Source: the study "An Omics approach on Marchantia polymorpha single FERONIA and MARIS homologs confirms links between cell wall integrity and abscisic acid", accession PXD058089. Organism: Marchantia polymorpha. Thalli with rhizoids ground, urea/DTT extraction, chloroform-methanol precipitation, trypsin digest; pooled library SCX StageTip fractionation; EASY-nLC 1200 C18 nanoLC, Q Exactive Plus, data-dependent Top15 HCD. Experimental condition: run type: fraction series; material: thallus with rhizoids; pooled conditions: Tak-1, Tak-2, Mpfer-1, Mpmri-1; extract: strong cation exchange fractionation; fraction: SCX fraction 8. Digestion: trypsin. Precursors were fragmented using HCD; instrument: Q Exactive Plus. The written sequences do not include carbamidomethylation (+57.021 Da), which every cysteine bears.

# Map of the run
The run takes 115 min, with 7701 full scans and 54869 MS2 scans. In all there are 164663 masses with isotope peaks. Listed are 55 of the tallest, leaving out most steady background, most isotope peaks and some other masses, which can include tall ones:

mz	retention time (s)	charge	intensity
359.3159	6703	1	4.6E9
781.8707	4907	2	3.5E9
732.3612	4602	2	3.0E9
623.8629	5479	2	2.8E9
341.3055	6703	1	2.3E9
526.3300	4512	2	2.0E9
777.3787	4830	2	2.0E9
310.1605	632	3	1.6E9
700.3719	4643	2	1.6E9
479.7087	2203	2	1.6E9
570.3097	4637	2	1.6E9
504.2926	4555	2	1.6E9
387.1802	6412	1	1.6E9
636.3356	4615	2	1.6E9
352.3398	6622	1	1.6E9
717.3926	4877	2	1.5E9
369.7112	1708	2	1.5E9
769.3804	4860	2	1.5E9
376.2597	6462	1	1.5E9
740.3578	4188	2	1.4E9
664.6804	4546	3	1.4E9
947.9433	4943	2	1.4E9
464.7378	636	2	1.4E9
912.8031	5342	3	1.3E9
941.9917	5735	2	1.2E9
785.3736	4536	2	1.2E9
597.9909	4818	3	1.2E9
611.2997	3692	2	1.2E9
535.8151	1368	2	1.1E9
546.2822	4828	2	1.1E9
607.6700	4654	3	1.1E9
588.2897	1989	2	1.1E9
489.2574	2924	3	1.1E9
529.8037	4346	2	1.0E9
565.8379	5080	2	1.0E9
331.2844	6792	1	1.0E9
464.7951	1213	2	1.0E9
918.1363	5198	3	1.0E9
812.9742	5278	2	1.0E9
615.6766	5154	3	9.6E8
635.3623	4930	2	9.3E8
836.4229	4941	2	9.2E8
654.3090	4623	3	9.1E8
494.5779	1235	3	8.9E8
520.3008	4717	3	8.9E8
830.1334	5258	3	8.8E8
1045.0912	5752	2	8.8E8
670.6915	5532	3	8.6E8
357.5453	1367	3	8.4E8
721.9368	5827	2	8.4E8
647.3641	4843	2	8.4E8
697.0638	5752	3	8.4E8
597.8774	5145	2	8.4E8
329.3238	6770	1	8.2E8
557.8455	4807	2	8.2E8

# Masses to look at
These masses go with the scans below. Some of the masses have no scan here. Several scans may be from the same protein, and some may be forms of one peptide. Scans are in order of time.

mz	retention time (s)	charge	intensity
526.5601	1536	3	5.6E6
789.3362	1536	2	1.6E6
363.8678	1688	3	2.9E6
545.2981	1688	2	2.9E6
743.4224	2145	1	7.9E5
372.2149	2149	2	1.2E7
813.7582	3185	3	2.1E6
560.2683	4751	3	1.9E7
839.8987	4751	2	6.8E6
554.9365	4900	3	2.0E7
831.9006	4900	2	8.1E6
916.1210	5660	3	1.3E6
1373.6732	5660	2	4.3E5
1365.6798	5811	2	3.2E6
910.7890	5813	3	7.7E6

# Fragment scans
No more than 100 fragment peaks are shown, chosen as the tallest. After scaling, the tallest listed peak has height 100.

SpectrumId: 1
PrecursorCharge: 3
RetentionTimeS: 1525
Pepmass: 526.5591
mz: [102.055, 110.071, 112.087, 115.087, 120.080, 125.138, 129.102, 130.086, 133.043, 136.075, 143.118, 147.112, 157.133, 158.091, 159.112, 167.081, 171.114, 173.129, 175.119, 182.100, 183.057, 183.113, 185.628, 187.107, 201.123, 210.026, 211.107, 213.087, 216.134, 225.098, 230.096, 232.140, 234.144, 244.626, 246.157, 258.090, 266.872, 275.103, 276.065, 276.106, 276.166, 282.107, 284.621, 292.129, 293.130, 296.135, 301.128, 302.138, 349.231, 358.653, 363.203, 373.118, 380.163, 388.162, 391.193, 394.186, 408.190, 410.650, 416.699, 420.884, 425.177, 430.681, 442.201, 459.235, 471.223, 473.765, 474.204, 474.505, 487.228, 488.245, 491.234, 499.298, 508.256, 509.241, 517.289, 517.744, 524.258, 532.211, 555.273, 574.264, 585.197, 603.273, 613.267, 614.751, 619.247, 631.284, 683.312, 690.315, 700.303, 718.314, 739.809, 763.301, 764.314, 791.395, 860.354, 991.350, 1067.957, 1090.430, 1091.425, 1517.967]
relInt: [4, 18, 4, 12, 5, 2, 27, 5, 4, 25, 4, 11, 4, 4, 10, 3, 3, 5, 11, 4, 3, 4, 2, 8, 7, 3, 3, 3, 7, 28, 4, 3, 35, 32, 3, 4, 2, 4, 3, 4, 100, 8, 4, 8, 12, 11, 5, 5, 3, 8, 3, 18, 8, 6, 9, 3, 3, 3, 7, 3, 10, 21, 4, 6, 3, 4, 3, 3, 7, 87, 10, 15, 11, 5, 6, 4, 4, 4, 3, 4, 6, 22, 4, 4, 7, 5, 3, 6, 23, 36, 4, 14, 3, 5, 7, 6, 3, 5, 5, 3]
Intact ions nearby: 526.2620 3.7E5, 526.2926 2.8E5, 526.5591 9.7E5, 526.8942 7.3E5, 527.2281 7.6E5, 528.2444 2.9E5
Assignment: VSYHSGSPCDPDTR
Assignment confidence: confident
Annotated peaks: 175.119 y1 | 276.166 y2 | 391.193 y3 | 488.245 y4 | 244.626 y4 2+ | 603.273 y5 | 302.138 y5 2+ | 763.301 y6 | 860.354 y7 | 430.681 y7 2+ | 474.204 y8 2+ | 1091.425 y10 | 614.751 y11 2+ | 739.809 y13 2+ | 187.107 b2 | 487.228 b4 | 574.264 b5 | 631.284 b6 | 718.314 b7 | 408.190 b8 2+ | 1090.430 b10 | 158.091 y1-NH3 | 471.223 y4-NH3 | 293.130 y5-H2O 2+ | 613.267 b6-H2O | 700.303 b7-H2O | 159.112 a2 | 459.235 a4 | 690.315 a7 | 213.087 internal-DP | 225.098 internal-HS | 230.096 internal-PC-CO | 258.090 internal-PC | 276.065 internal-CD | 301.128 internal-YH | 373.118 internal-PCD | 388.162 internal-SYH | 585.197 internal-PCDPD | 110.071 imm(H) | 112.087 imm(R-NH3) | 133.043 imm(C(cam)) | 136.075 imm(Y)

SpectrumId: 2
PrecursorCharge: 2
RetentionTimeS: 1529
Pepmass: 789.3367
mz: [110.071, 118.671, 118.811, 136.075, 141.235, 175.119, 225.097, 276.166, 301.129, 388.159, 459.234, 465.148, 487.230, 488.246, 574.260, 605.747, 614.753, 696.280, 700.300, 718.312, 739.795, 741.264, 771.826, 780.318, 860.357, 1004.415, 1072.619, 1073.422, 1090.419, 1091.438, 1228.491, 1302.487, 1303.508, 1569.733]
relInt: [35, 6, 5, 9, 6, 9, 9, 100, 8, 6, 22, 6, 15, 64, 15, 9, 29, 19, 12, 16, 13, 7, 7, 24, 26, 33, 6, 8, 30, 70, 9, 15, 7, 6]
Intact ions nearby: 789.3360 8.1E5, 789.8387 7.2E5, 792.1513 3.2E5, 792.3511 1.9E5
The same neutral mass as scan 1, at another charge and at about the same time. Recurring here: scan 1's b10, y1, y2, y4, y7, y10, y11 2+ and y13 2+.
Assignment: VSYHSGSPCDPDTR
Assignment confidence: confident
Annotated peaks: 175.119 y1 | 276.166 y2 | 488.246 y4 | 860.357 y7 | 1004.415 y9 | 1091.438 y10 | 1228.491 y11 | 614.753 y11 2+ | 696.280 y12 2+ | 739.795 y13 2+ | 487.230 b4 | 574.260 b5 | 718.312 b7 | 1090.419 b10 | 1302.487 b12 | 1073.422 y10-H2O | 605.747 y11-H2O 2+ | 700.300 b7-H2O | 459.234 a4 | 780.318 p-H2O 2+ | 225.097 internal-HS | 301.129 internal-YH | 388.159 internal-SYH | 110.071 imm(H) | 136.075 imm(Y)

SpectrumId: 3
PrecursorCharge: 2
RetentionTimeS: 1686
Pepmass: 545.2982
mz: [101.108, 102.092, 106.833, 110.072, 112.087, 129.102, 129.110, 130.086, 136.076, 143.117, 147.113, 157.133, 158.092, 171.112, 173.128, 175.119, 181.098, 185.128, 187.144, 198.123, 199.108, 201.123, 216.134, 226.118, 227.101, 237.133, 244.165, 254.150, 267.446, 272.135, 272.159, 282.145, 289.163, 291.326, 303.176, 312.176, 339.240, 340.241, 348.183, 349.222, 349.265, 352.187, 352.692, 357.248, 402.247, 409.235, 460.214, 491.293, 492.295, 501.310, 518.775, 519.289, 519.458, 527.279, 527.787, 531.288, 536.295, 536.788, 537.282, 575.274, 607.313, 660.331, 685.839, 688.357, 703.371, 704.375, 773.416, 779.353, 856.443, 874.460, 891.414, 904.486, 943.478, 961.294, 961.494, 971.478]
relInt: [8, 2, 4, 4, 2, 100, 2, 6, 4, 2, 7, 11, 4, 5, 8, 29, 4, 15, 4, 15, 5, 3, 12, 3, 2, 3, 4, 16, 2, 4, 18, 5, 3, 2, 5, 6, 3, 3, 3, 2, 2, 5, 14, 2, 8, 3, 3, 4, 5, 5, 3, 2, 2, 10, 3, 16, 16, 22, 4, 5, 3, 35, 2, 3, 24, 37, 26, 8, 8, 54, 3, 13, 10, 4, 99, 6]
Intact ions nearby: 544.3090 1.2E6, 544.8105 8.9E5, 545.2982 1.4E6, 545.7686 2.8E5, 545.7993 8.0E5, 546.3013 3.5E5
Assignment: KSTLEELNR
Assignment confidence: confident
Annotated peaks: 175.119 y1 | 289.163 y2 | 402.247 y3 | 531.288 y4 | 660.331 y5 | 773.416 y6 | 874.460 y7 | 961.494 y8 | 216.134 b2 | 688.357 b6 | 158.092 y1-NH3 | 272.135 y2-NH3 | 856.443 y7-H2O | 943.478 y8-H2O | 198.123 b2-H2O | 199.108 b2-NH3 | 101.108 a1 | 536.295 p-H2O 2+ | 536.788 p-NH3 2+ | 112.087 imm(R-NH3)

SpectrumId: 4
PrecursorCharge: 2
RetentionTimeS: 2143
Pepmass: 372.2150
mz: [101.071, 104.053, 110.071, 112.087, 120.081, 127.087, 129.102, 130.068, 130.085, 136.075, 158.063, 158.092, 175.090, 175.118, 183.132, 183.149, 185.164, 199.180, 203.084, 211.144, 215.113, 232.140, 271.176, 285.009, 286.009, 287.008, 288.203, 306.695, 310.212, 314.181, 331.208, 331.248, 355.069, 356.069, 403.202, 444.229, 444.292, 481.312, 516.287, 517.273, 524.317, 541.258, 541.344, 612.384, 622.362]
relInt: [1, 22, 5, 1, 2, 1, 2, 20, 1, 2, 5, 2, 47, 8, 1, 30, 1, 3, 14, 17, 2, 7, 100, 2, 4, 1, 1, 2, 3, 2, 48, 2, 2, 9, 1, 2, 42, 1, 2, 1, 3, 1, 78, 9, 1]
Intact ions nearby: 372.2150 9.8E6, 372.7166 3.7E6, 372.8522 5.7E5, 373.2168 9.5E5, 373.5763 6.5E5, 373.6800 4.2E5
Assignment: MAPLVGR
Assignment confidence: confident
Annotated peaks: 175.118 y1 | 232.140 y2 | 331.208 y3 | 444.292 y4 | 541.344 y5 | 271.176 y5 2+ | 612.384 y6 | 306.695 y6 2+ | 203.084 b2 | 158.092 y1-NH3 | 215.113 y2-NH3 | 314.181 y3-NH3 | 524.317 y5-NH3 | 175.090 a2 | 183.149 internal-PL-CO | 211.144 internal-PL | 310.212 internal-PLV | 104.053 imm(M) | 112.087 imm(R-NH3)

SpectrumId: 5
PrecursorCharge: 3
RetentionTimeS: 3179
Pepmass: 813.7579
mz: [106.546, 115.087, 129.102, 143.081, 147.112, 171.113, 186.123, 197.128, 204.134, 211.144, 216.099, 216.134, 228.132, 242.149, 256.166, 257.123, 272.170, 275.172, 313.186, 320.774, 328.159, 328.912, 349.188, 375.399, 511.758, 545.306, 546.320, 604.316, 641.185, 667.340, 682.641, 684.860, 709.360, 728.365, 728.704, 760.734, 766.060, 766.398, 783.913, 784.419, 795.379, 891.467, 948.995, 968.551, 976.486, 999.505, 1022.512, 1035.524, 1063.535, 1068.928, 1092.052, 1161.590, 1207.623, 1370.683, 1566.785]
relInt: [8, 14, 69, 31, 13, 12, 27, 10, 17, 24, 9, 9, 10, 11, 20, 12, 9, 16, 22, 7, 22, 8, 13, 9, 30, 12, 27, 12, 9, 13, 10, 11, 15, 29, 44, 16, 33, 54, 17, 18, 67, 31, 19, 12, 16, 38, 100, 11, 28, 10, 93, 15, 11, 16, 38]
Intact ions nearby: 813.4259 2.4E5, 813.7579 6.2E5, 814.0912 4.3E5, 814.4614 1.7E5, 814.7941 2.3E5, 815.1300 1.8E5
Assignment: AAIGGATDSKPVYGKPTYDGTLAGK via the M+1 peak
Assignment confidence: confident
Annotated peaks: 147.112 y1 | 204.134 y2 | 275.172 y3 | 546.320 y6 | 1022.512 y10 | 511.758 y10 2+ | 1207.623 y12 | 604.316 y12 2+ | 1370.683 y13 | 783.913 y15 2+ | 891.467 y17 2+ | 948.995 y18 2+ | 999.505 y19 2+ | 1063.535 y21 2+ | 1092.052 y22 2+ | 728.365 y22 3+ | 766.060 y23 3+ | 143.081 b2 | 256.166 b3 | 313.186 b4 | 129.102 y1-H2O | 186.123 y2-H2O | 115.087 a2 | 171.113 internal-IG | 197.128 internal-PV | 216.134 internal-SK | 228.132 internal-IGG | 242.149 internal-AIG | 349.188 internal-YGK | 545.306 internal-PVYGK | 728.704 y22 3+ 13C | 766.398 y23 3+ 13C | 784.419 y15 2+ 13C

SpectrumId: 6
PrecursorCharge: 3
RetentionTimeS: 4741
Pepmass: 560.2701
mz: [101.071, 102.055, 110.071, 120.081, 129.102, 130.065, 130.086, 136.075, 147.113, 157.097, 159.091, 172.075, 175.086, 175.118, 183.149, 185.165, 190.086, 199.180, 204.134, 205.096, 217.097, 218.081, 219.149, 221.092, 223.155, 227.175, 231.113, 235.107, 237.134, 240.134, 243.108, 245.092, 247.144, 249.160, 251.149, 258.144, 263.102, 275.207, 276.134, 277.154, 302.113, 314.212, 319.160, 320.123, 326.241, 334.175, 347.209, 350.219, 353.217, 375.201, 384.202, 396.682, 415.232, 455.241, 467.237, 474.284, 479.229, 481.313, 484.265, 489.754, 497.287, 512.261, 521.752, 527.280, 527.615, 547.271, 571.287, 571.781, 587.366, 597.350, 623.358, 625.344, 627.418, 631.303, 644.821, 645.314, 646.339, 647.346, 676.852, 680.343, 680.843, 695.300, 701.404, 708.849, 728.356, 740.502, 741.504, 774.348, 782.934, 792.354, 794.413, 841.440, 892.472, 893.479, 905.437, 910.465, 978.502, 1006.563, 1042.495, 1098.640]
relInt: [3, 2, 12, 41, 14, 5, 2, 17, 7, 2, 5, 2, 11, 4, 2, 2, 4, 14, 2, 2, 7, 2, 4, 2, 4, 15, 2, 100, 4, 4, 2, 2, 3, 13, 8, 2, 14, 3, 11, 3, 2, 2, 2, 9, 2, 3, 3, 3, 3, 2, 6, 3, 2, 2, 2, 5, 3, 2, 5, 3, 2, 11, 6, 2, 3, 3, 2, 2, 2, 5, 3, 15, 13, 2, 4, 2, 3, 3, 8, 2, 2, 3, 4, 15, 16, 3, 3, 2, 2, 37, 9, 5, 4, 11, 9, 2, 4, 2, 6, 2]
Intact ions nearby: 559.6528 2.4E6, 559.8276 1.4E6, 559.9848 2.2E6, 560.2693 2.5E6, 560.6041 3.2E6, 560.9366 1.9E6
Assignment: DFGAFVHLPSEGM[Oxidation]QK
Assignment confidence: confident
Annotated peaks: 147.113 y1 | 479.229 y4 | 695.300 y6 | 792.354 y7 | 396.682 y7 2+ | 905.437 y8 | 1042.495 y9 | 521.752 y9 2+ | 571.287 y10 2+ | 644.821 y11 2+ | 680.343 y12 2+ | 708.849 y13 2+ | 263.102 b2 | 320.123 b3 | 774.348 b7 | 129.102 y1-H2O | 130.086 y1-NH3 | 258.144 y2-NH3 | 415.232 y4-CH4SO | 631.303 y6-CH4SO | 728.356 y7-CH4SO | 841.440 y8-CH4SO | 978.502 y9-CH4SO | 489.754 y9-CH4SO 2+ | 676.852 y13-CH4SO 2+ | 245.092 b2-H2O | 302.113 b3-H2O | 235.107 a2 | 205.096 internal-FG | 219.149 internal-FV-CO | 223.155 internal-HL-CO | 237.134 internal-VH | 247.144 internal-FV | 251.149 internal-HL | 276.134 internal-FGA | 350.219 internal-VHL | 375.201 internal-GAFV | 384.202 internal-FVH | 455.241 internal-AFVH | 497.287 internal-FVHL | 101.071 imm(Q) | 102.055 imm(E) | 110.071 imm(H) | 120.081 imm(F) | 680.843 y12 2+ 13C

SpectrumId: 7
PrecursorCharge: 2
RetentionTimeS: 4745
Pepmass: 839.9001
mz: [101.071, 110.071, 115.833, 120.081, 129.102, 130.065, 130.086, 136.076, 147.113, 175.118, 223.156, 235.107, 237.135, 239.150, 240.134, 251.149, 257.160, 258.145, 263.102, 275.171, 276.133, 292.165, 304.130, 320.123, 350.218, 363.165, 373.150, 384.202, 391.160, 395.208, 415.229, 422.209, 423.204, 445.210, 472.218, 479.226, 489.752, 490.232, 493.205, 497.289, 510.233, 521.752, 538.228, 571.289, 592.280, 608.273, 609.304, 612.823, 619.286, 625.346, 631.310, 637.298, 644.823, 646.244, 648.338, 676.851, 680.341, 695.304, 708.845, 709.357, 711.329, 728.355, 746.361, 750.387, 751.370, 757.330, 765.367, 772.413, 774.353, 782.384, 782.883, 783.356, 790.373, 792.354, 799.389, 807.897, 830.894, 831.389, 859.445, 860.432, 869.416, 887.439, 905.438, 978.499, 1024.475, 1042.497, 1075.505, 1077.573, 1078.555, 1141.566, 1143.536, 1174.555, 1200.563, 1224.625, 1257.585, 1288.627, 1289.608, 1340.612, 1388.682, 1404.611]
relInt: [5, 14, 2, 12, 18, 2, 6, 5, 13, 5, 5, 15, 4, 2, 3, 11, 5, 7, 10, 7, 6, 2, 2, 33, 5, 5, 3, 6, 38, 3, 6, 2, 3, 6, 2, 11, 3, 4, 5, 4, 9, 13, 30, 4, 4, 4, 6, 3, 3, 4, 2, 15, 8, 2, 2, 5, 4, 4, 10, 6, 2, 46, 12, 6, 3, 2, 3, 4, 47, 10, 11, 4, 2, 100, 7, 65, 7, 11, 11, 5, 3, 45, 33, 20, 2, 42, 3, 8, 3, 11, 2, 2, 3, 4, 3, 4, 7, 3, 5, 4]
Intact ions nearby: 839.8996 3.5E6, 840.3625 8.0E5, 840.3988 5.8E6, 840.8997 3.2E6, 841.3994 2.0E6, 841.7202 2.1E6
Same neutral mass as scan 6, in a different charge state and at about the same time. The peaks in common include scan 6's y7, y8, y9, y9 2+, y10 2+, y11 2+, y12 2+ and y13 2+.
Assignment: DFGAFVHLPSEGM[Oxidation]QK
Assignment confidence: confident
Annotated peaks: 147.113 y1 | 275.171 y2 | 422.209 y3 | 479.226 y4 | 608.273 y5 | 695.304 y6 | 792.354 y7 | 905.438 y8 | 1042.497 y9 | 521.752 y9 2+ | 1141.566 y10 | 571.289 y10 2+ | 1288.627 y11 | 644.823 y11 2+ | 680.341 y12 2+ | 708.845 y13 2+ | 782.384 y14 2+ | 263.102 b2 | 320.123 b3 | 391.160 b4 | 538.228 b5 | 637.298 b6 | 774.353 b7 | 887.439 b8 | 1200.563 b11 | 1257.585 b12 | 1404.611 b13 | 129.102 y1-H2O | 130.086 y1-NH3 | 257.160 y2-H2O | 258.145 y2-NH3 | 415.229 y4-CH4SO | 728.355 y7-CH4SO | 978.499 y9-CH4SO | 1024.475 y9-H2O | 489.752 y9-CH4SO 2+ | 1077.573 y10-CH4SO | 612.823 y11-CH4SO 2+ | 648.338 y12-CH4SO 2+ | 676.851 y13-CH4SO 2+ | 750.387 y14-CH4SO 2+ | 373.150 b4-H2O | 619.286 b6-H2O | 235.107 a2 | 363.165 a4 | 510.233 a5 | 609.304 a6 | 746.361 a7 | 859.445 a8 | 807.897 p-CH4SO 2+ | 830.894 p-H2O 2+ | 831.389 p-NH3 2+ | 223.156 internal-HL-CO | 237.135 internal-VH | 251.149 internal-HL | 276.133 internal-FGA | 350.218 internal-VHL | 384.202 internal-FVH | 423.204 internal-FGAF | 497.289 internal-FVHL | 101.071 imm(Q) | 110.071 imm(H) | 120.081 imm(F) | 782.883 y14 2+ 13C

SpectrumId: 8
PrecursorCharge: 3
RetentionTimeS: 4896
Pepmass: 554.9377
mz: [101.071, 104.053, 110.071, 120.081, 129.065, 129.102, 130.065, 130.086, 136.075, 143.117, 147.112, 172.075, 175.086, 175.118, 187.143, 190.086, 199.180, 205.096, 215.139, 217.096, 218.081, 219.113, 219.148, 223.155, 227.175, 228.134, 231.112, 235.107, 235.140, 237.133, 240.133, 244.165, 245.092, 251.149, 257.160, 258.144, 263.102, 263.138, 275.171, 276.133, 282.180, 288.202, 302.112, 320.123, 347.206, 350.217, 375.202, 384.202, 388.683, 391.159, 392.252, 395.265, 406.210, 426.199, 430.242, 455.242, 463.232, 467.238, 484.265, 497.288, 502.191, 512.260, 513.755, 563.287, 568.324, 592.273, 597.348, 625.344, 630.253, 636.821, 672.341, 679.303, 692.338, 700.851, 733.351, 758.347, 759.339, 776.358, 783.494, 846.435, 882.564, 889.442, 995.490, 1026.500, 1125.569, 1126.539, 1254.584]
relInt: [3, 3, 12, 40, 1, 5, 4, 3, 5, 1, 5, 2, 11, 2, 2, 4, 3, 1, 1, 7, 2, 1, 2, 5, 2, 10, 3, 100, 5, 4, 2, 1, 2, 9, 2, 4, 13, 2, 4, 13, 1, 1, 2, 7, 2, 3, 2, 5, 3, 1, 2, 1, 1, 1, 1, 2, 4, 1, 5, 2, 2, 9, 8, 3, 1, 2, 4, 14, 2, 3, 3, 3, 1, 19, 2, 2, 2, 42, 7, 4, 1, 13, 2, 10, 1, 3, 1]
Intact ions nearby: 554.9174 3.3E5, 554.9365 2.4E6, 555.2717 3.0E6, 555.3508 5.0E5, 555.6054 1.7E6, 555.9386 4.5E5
Compared with scan 7, the neutral mass is about 15.99 Da lighter. Shared peaks include that scan's b2, b3, b4, y1 and y2. Moved by the same mass: scan 7's y3 to 406.210, y4 to 463.232, y5 to 592.273, y6 to 679.303, y7 to 776.358.
Assignment: DFGAFVHLPSEGMQK
Assignment confidence: confident
Annotated peaks: 147.112 y1 | 275.171 y2 | 406.210 y3 | 463.232 y4 | 592.273 y5 | 679.303 y6 | 776.358 y7 | 388.683 y7 2+ | 889.442 y8 | 1026.500 y9 | 513.755 y9 2+ | 1125.569 y10 | 563.287 y10 2+ | 636.821 y11 2+ | 672.341 y12 2+ | 700.851 y13 2+ | 263.102 b2 | 320.123 b3 | 391.159 b4 | 129.102 y1-H2O | 130.086 y1-NH3 | 257.160 y2-H2O | 258.144 y2-NH3 | 758.347 y7-H2O | 759.339 y7-NH3 | 692.338 y13-NH3 2+ | 245.092 b2-H2O | 302.112 b3-H2O | 235.107 a2 | 129.065 internal-GA | 205.096 internal-FG | 219.113 internal-AF | 223.155 internal-HL-CO | 237.133 internal-VH | 251.149 internal-HL | 276.133 internal-FGA | 350.217 internal-VHL | 375.202 internal-GAFV | 384.202 internal-FVH | 455.242 internal-AFVH | 497.288 internal-FVHL | 502.191 internal-PSEGM | 630.253 internal-PSEGMQ | 101.071 imm(Q) | 104.053 imm(M) | 110.071 imm(H) | 120.081 imm(F)

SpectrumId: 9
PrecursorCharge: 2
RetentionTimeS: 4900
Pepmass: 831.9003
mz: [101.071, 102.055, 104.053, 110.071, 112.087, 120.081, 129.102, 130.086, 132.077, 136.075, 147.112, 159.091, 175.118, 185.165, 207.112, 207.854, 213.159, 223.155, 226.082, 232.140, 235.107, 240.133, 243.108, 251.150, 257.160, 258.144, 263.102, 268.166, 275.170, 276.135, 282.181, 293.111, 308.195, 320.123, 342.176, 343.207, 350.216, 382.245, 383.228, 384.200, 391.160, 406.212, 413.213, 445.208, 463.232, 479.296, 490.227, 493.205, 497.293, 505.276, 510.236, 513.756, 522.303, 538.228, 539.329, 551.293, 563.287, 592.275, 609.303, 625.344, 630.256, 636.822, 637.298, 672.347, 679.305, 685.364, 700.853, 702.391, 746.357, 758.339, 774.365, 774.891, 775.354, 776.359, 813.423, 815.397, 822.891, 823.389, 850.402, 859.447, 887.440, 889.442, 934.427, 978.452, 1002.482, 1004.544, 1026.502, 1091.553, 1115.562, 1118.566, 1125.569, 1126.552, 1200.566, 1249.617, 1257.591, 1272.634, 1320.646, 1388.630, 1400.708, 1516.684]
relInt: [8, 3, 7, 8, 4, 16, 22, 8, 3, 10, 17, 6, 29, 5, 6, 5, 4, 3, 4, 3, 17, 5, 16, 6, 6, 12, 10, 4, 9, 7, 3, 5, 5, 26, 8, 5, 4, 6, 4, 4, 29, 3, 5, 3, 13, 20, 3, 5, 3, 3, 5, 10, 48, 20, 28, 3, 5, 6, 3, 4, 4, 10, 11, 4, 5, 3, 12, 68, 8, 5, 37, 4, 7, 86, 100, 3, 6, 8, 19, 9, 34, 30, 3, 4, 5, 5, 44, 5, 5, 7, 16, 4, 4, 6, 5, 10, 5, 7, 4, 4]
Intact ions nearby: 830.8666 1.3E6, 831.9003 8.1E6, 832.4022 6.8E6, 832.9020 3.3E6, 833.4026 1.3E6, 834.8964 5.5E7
Same neutral mass as scan 8, at another charge and at about the same time. The peaks in common include scan 8's y8, y9, y9 2+, y10, y10 2+, y11 2+, y12 2+ and y13 2+.
Assignment: DFGAFVHLPSEGMQK
Assignment confidence: confident
Annotated peaks: 147.112 y1 | 275.170 y2 | 406.212 y3 | 463.232 y4 | 592.275 y5 | 679.305 y6 | 776.359 y7 | 889.442 y8 | 1026.502 y9 | 513.756 y9 2+ | 1125.569 y10 | 563.287 y10 2+ | 1272.634 y11 | 636.822 y11 2+ | 672.347 y12 2+ | 1400.708 y13 | 700.853 y13 2+ | 263.102 b2 | 320.123 b3 | 391.160 b4 | 538.228 b5 | 637.298 b6 | 887.440 b8 | 1200.566 b11 | 1257.591 b12 | 1388.630 b13 | 1516.684 b14 | 129.102 y1-H2O | 130.086 y1-NH3 | 257.160 y2-H2O | 258.144 y2-NH3 | 235.107 a2 | 510.236 a5 | 609.303 a6 | 859.447 a8 | 822.891 p-H2O 2+ | 823.389 p-NH3 2+ | 223.155 internal-HL-CO | 251.150 internal-HL | 276.135 internal-FGA | 350.216 internal-VHL | 384.200 internal-FVH | 630.256 internal-PSEGMQ | 101.071 imm(Q) | 102.055 imm(E) | 104.053 imm(M) | 110.071 imm(H) | 120.081 imm(F)

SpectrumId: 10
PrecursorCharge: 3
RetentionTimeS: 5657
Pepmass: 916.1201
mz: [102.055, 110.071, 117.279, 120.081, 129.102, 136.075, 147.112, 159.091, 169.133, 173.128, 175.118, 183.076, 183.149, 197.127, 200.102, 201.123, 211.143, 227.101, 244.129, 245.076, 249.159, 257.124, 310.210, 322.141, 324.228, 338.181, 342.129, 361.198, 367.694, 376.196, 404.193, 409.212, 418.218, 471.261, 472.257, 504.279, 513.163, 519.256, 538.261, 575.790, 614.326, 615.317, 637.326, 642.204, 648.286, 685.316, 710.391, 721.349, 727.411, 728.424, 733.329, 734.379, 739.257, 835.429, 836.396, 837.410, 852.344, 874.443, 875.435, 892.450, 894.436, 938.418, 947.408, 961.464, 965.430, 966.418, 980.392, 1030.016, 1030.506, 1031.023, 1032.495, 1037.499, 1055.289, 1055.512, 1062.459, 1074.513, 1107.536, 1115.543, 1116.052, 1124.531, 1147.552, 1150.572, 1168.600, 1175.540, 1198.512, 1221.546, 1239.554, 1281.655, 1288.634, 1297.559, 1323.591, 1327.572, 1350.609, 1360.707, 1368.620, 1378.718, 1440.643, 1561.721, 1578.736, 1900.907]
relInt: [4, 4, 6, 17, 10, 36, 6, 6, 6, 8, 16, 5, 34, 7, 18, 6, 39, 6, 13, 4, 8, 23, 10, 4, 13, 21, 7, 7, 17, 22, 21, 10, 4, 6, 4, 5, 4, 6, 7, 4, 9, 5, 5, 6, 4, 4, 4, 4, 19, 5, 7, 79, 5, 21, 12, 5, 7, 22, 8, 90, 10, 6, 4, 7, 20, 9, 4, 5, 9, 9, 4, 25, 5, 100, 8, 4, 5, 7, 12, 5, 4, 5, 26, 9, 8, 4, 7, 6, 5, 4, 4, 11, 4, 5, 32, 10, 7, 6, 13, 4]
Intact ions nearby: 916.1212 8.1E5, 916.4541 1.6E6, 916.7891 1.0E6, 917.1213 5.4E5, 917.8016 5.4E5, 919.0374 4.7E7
Assignment: AQGFPLIM[Oxidation]SYDEPLIYGTPVAEYR
Assignment confidence: confident
Annotated peaks: 175.118 y1 | 338.181 y2 | 538.261 y4 | 637.326 y5 | 734.379 y6 | 367.694 y6 2+ | 835.429 y7 | 418.218 y7 2+ | 892.450 y8 | 1055.512 y9 | 1168.600 y10 | 1378.718 y12 | 200.102 b2 | 257.124 b3 | 404.193 b4 | 614.326 b6 | 727.411 b7 | 874.443 b8 | 1124.531 b10 | 1239.554 b11 | 1368.620 b12 | 1578.736 b14 | 409.212 y7-H2O 2+ | 875.435 y8-NH3 | 1037.499 y9-H2O | 519.256 y9-H2O 2+ | 1150.572 y10-H2O | 575.790 y10-H2O 2+ | 1360.707 y12-H2O | 183.076 b2-NH3 | 710.391 b7-NH3 | 1221.546 b11-H2O | 1350.609 b12-H2O | 1561.721 b14-NH3 | 376.196 a4 | 169.133 internal-PV-CO | 183.149 internal-PL-CO | 197.127 internal-PV | 211.143 internal-PL | 227.101 internal-EP | 245.076 internal-DE | 322.141 internal-YGT | 324.228 internal-PLI | 342.129 internal-DEP | 471.261 internal-PLIM[Oxidation] | 513.163 internal-M[Oxidation]SYD | 102.055 imm(E) | 120.081 imm(F) | 136.075 imm(Y)

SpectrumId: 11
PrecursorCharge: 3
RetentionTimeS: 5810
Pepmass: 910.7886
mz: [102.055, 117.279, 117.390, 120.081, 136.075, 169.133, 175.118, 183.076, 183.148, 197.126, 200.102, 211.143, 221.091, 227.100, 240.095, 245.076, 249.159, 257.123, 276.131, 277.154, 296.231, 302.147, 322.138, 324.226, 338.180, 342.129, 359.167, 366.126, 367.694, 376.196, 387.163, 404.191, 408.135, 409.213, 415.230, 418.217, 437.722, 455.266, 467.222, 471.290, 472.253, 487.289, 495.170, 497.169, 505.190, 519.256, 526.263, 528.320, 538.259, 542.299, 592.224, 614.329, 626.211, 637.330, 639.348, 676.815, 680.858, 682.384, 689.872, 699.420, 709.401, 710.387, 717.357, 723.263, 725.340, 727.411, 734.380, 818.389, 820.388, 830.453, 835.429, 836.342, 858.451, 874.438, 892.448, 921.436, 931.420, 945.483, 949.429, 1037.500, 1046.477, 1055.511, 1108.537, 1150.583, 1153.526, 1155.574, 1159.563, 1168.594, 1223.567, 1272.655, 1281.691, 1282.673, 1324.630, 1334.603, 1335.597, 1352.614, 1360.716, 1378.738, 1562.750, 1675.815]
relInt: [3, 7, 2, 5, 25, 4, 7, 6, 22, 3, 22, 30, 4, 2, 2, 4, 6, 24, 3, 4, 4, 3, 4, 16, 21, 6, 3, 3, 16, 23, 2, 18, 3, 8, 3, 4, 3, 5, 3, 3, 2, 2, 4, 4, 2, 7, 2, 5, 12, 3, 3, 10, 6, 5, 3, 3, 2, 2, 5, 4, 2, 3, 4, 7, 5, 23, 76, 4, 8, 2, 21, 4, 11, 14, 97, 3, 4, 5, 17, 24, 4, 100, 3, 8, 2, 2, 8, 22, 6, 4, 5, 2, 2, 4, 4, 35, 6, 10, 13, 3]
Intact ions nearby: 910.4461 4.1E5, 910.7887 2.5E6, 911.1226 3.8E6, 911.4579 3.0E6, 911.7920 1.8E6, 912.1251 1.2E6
Compared with scan 10, the neutral mass is about 15.99 Da lighter. Shared peaks include that scan's y6, y6 2+, y7, y7 2+, y8, y9, y10 and y12. Shifted by that mass: that scan's b8 to 858.451, b10 to 1108.537, b11 to 1223.567, b12 to 1352.614, b14 to 1562.750.
Assignment: AQGFPLIMSYDEPLIYGTPVAEYR
Assignment confidence: confident
Annotated peaks: 175.118 y1 | 338.180 y2 | 467.222 y3 | 538.259 y4 | 637.330 y5 | 734.380 y6 | 367.694 y6 2+ | 835.429 y7 | 418.217 y7 2+ | 892.448 y8 | 1055.511 y9 | 1168.594 y10 | 1378.738 y12 | 689.872 y12 2+ | 200.102 b2 | 257.123 b3 | 404.191 b4 | 614.329 b6 | 727.411 b7 | 858.451 b8 | 945.483 b9 | 1108.537 b10 | 1223.567 b11 | 1352.614 b12 | 1562.750 b14 | 717.357 y6-NH3 | 409.213 y7-H2O 2+ | 874.438 y8-H2O | 437.722 y8-H2O 2+ | 1037.500 y9-H2O | 519.256 y9-H2O 2+ | 1150.583 y10-H2O | 1360.716 y12-H2O | 680.858 y12-H2O 2+ | 1155.574 y20-NH3 2+ | 183.076 b2-NH3 | 240.095 b3-NH3 | 387.163 b4-NH3 | 709.401 b7-H2O | 710.387 b7-NH3 | 1334.603 b12-H2O | 1335.597 b12-NH3 | 376.196 a4 | 699.420 a7 | 830.453 a8 | 169.133 internal-PV-CO | 183.148 internal-PL-CO | 197.126 internal-PV | 211.143 internal-PL | 221.091 internal-YG | 227.100 internal-EP | 245.076 internal-DE | 249.159 internal-IY-CO | 277.154 internal-IY | 302.147 internal-GFP | 322.138 internal-YGT | 324.226 internal-PLI | 342.129 internal-DEP | 366.126 internal-SYD | 408.135 internal-YDE | 415.230 internal-GFPL | 455.266 internal-PLIM | 487.289 internal-PLIY | 495.170 internal-SYDE | 497.169 internal-MSYD | 505.190 internal-YDEP | 542.299 internal-PLIMS | 102.055 imm(E) | 120.081 imm(F) | 136.075 imm(Y)

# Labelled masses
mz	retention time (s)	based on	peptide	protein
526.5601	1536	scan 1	VSYHSGSPCDPDTR	FAD dependent oxidoreductase domain-containing protein (A0A176VVW4)
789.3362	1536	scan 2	VSYHSGSPCDPDTR	FAD dependent oxidoreductase domain-containing protein (A0A176VVW4)
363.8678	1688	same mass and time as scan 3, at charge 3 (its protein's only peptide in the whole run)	KSTLEELNR	Coiled-coil domain-containing protein 86 (A0A176WFT6) (rests on one peptide)
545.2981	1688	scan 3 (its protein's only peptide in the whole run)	KSTLEELNR	Coiled-coil domain-containing protein 86 (A0A176WFT6) (rests on one peptide)
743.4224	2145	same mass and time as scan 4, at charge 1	MAPLVGR	FAD dependent oxidoreductase domain-containing protein (A0A176VVW4)
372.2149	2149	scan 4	MAPLVGR	FAD dependent oxidoreductase domain-containing protein (A0A176VVW4)
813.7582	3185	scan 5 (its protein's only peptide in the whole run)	AAIGGATDSKPVYGKPTYDGTLAGK via the M+1 peak	Coiled-coil domain-containing protein 86 (A0A176WFT6) (rests on one peptide)
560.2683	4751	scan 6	DFGAFVHLPSEGM[Oxidation]QK	FAD dependent oxidoreductase domain-containing protein (A0A176VVW4)
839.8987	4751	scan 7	DFGAFVHLPSEGM[Oxidation]QK	FAD dependent oxidoreductase domain-containing protein (A0A176VVW4)
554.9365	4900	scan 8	DFGAFVHLPSEGMQK	FAD dependent oxidoreductase domain-containing protein (A0A176VVW4)
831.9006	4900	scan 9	DFGAFVHLPSEGMQK	FAD dependent oxidoreductase domain-containing protein (A0A176VVW4)
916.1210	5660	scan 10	AQGFPLIM[Oxidation]SYDEPLIYGTPVAEYR	FAD dependent oxidoreductase domain-containing protein (A0A176VVW4)
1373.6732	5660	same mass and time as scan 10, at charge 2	AQGFPLIM[Oxidation]SYDEPLIYGTPVAEYR	FAD dependent oxidoreductase domain-containing protein (A0A176VVW4)
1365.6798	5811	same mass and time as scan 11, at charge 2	AQGFPLIMSYDEPLIYGTPVAEYR	FAD dependent oxidoreductase domain-containing protein (A0A176VVW4)
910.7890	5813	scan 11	AQGFPLIMSYDEPLIYGTPVAEYR	FAD dependent oxidoreductase domain-containing protein (A0A176VVW4)

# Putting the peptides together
- Scans 1, 2, 4, 6, 7, 8, 9, 10 and 11: 4 peptides of FAD dependent oxidoreductase domain-containing protein (AXG93_3545s1080, A0A176VVW4). These scans cover residues 861-884, 889-902, 973-979 and 1013-1027 of its 1030 residues.
- Scans 3 and 5: 2 peptides of Coiled-coil domain-containing protein 86 (AXG93_1670s1110, A0A176WFT6). These scans cover residues 54-78 and 101-109 of its 203 residues.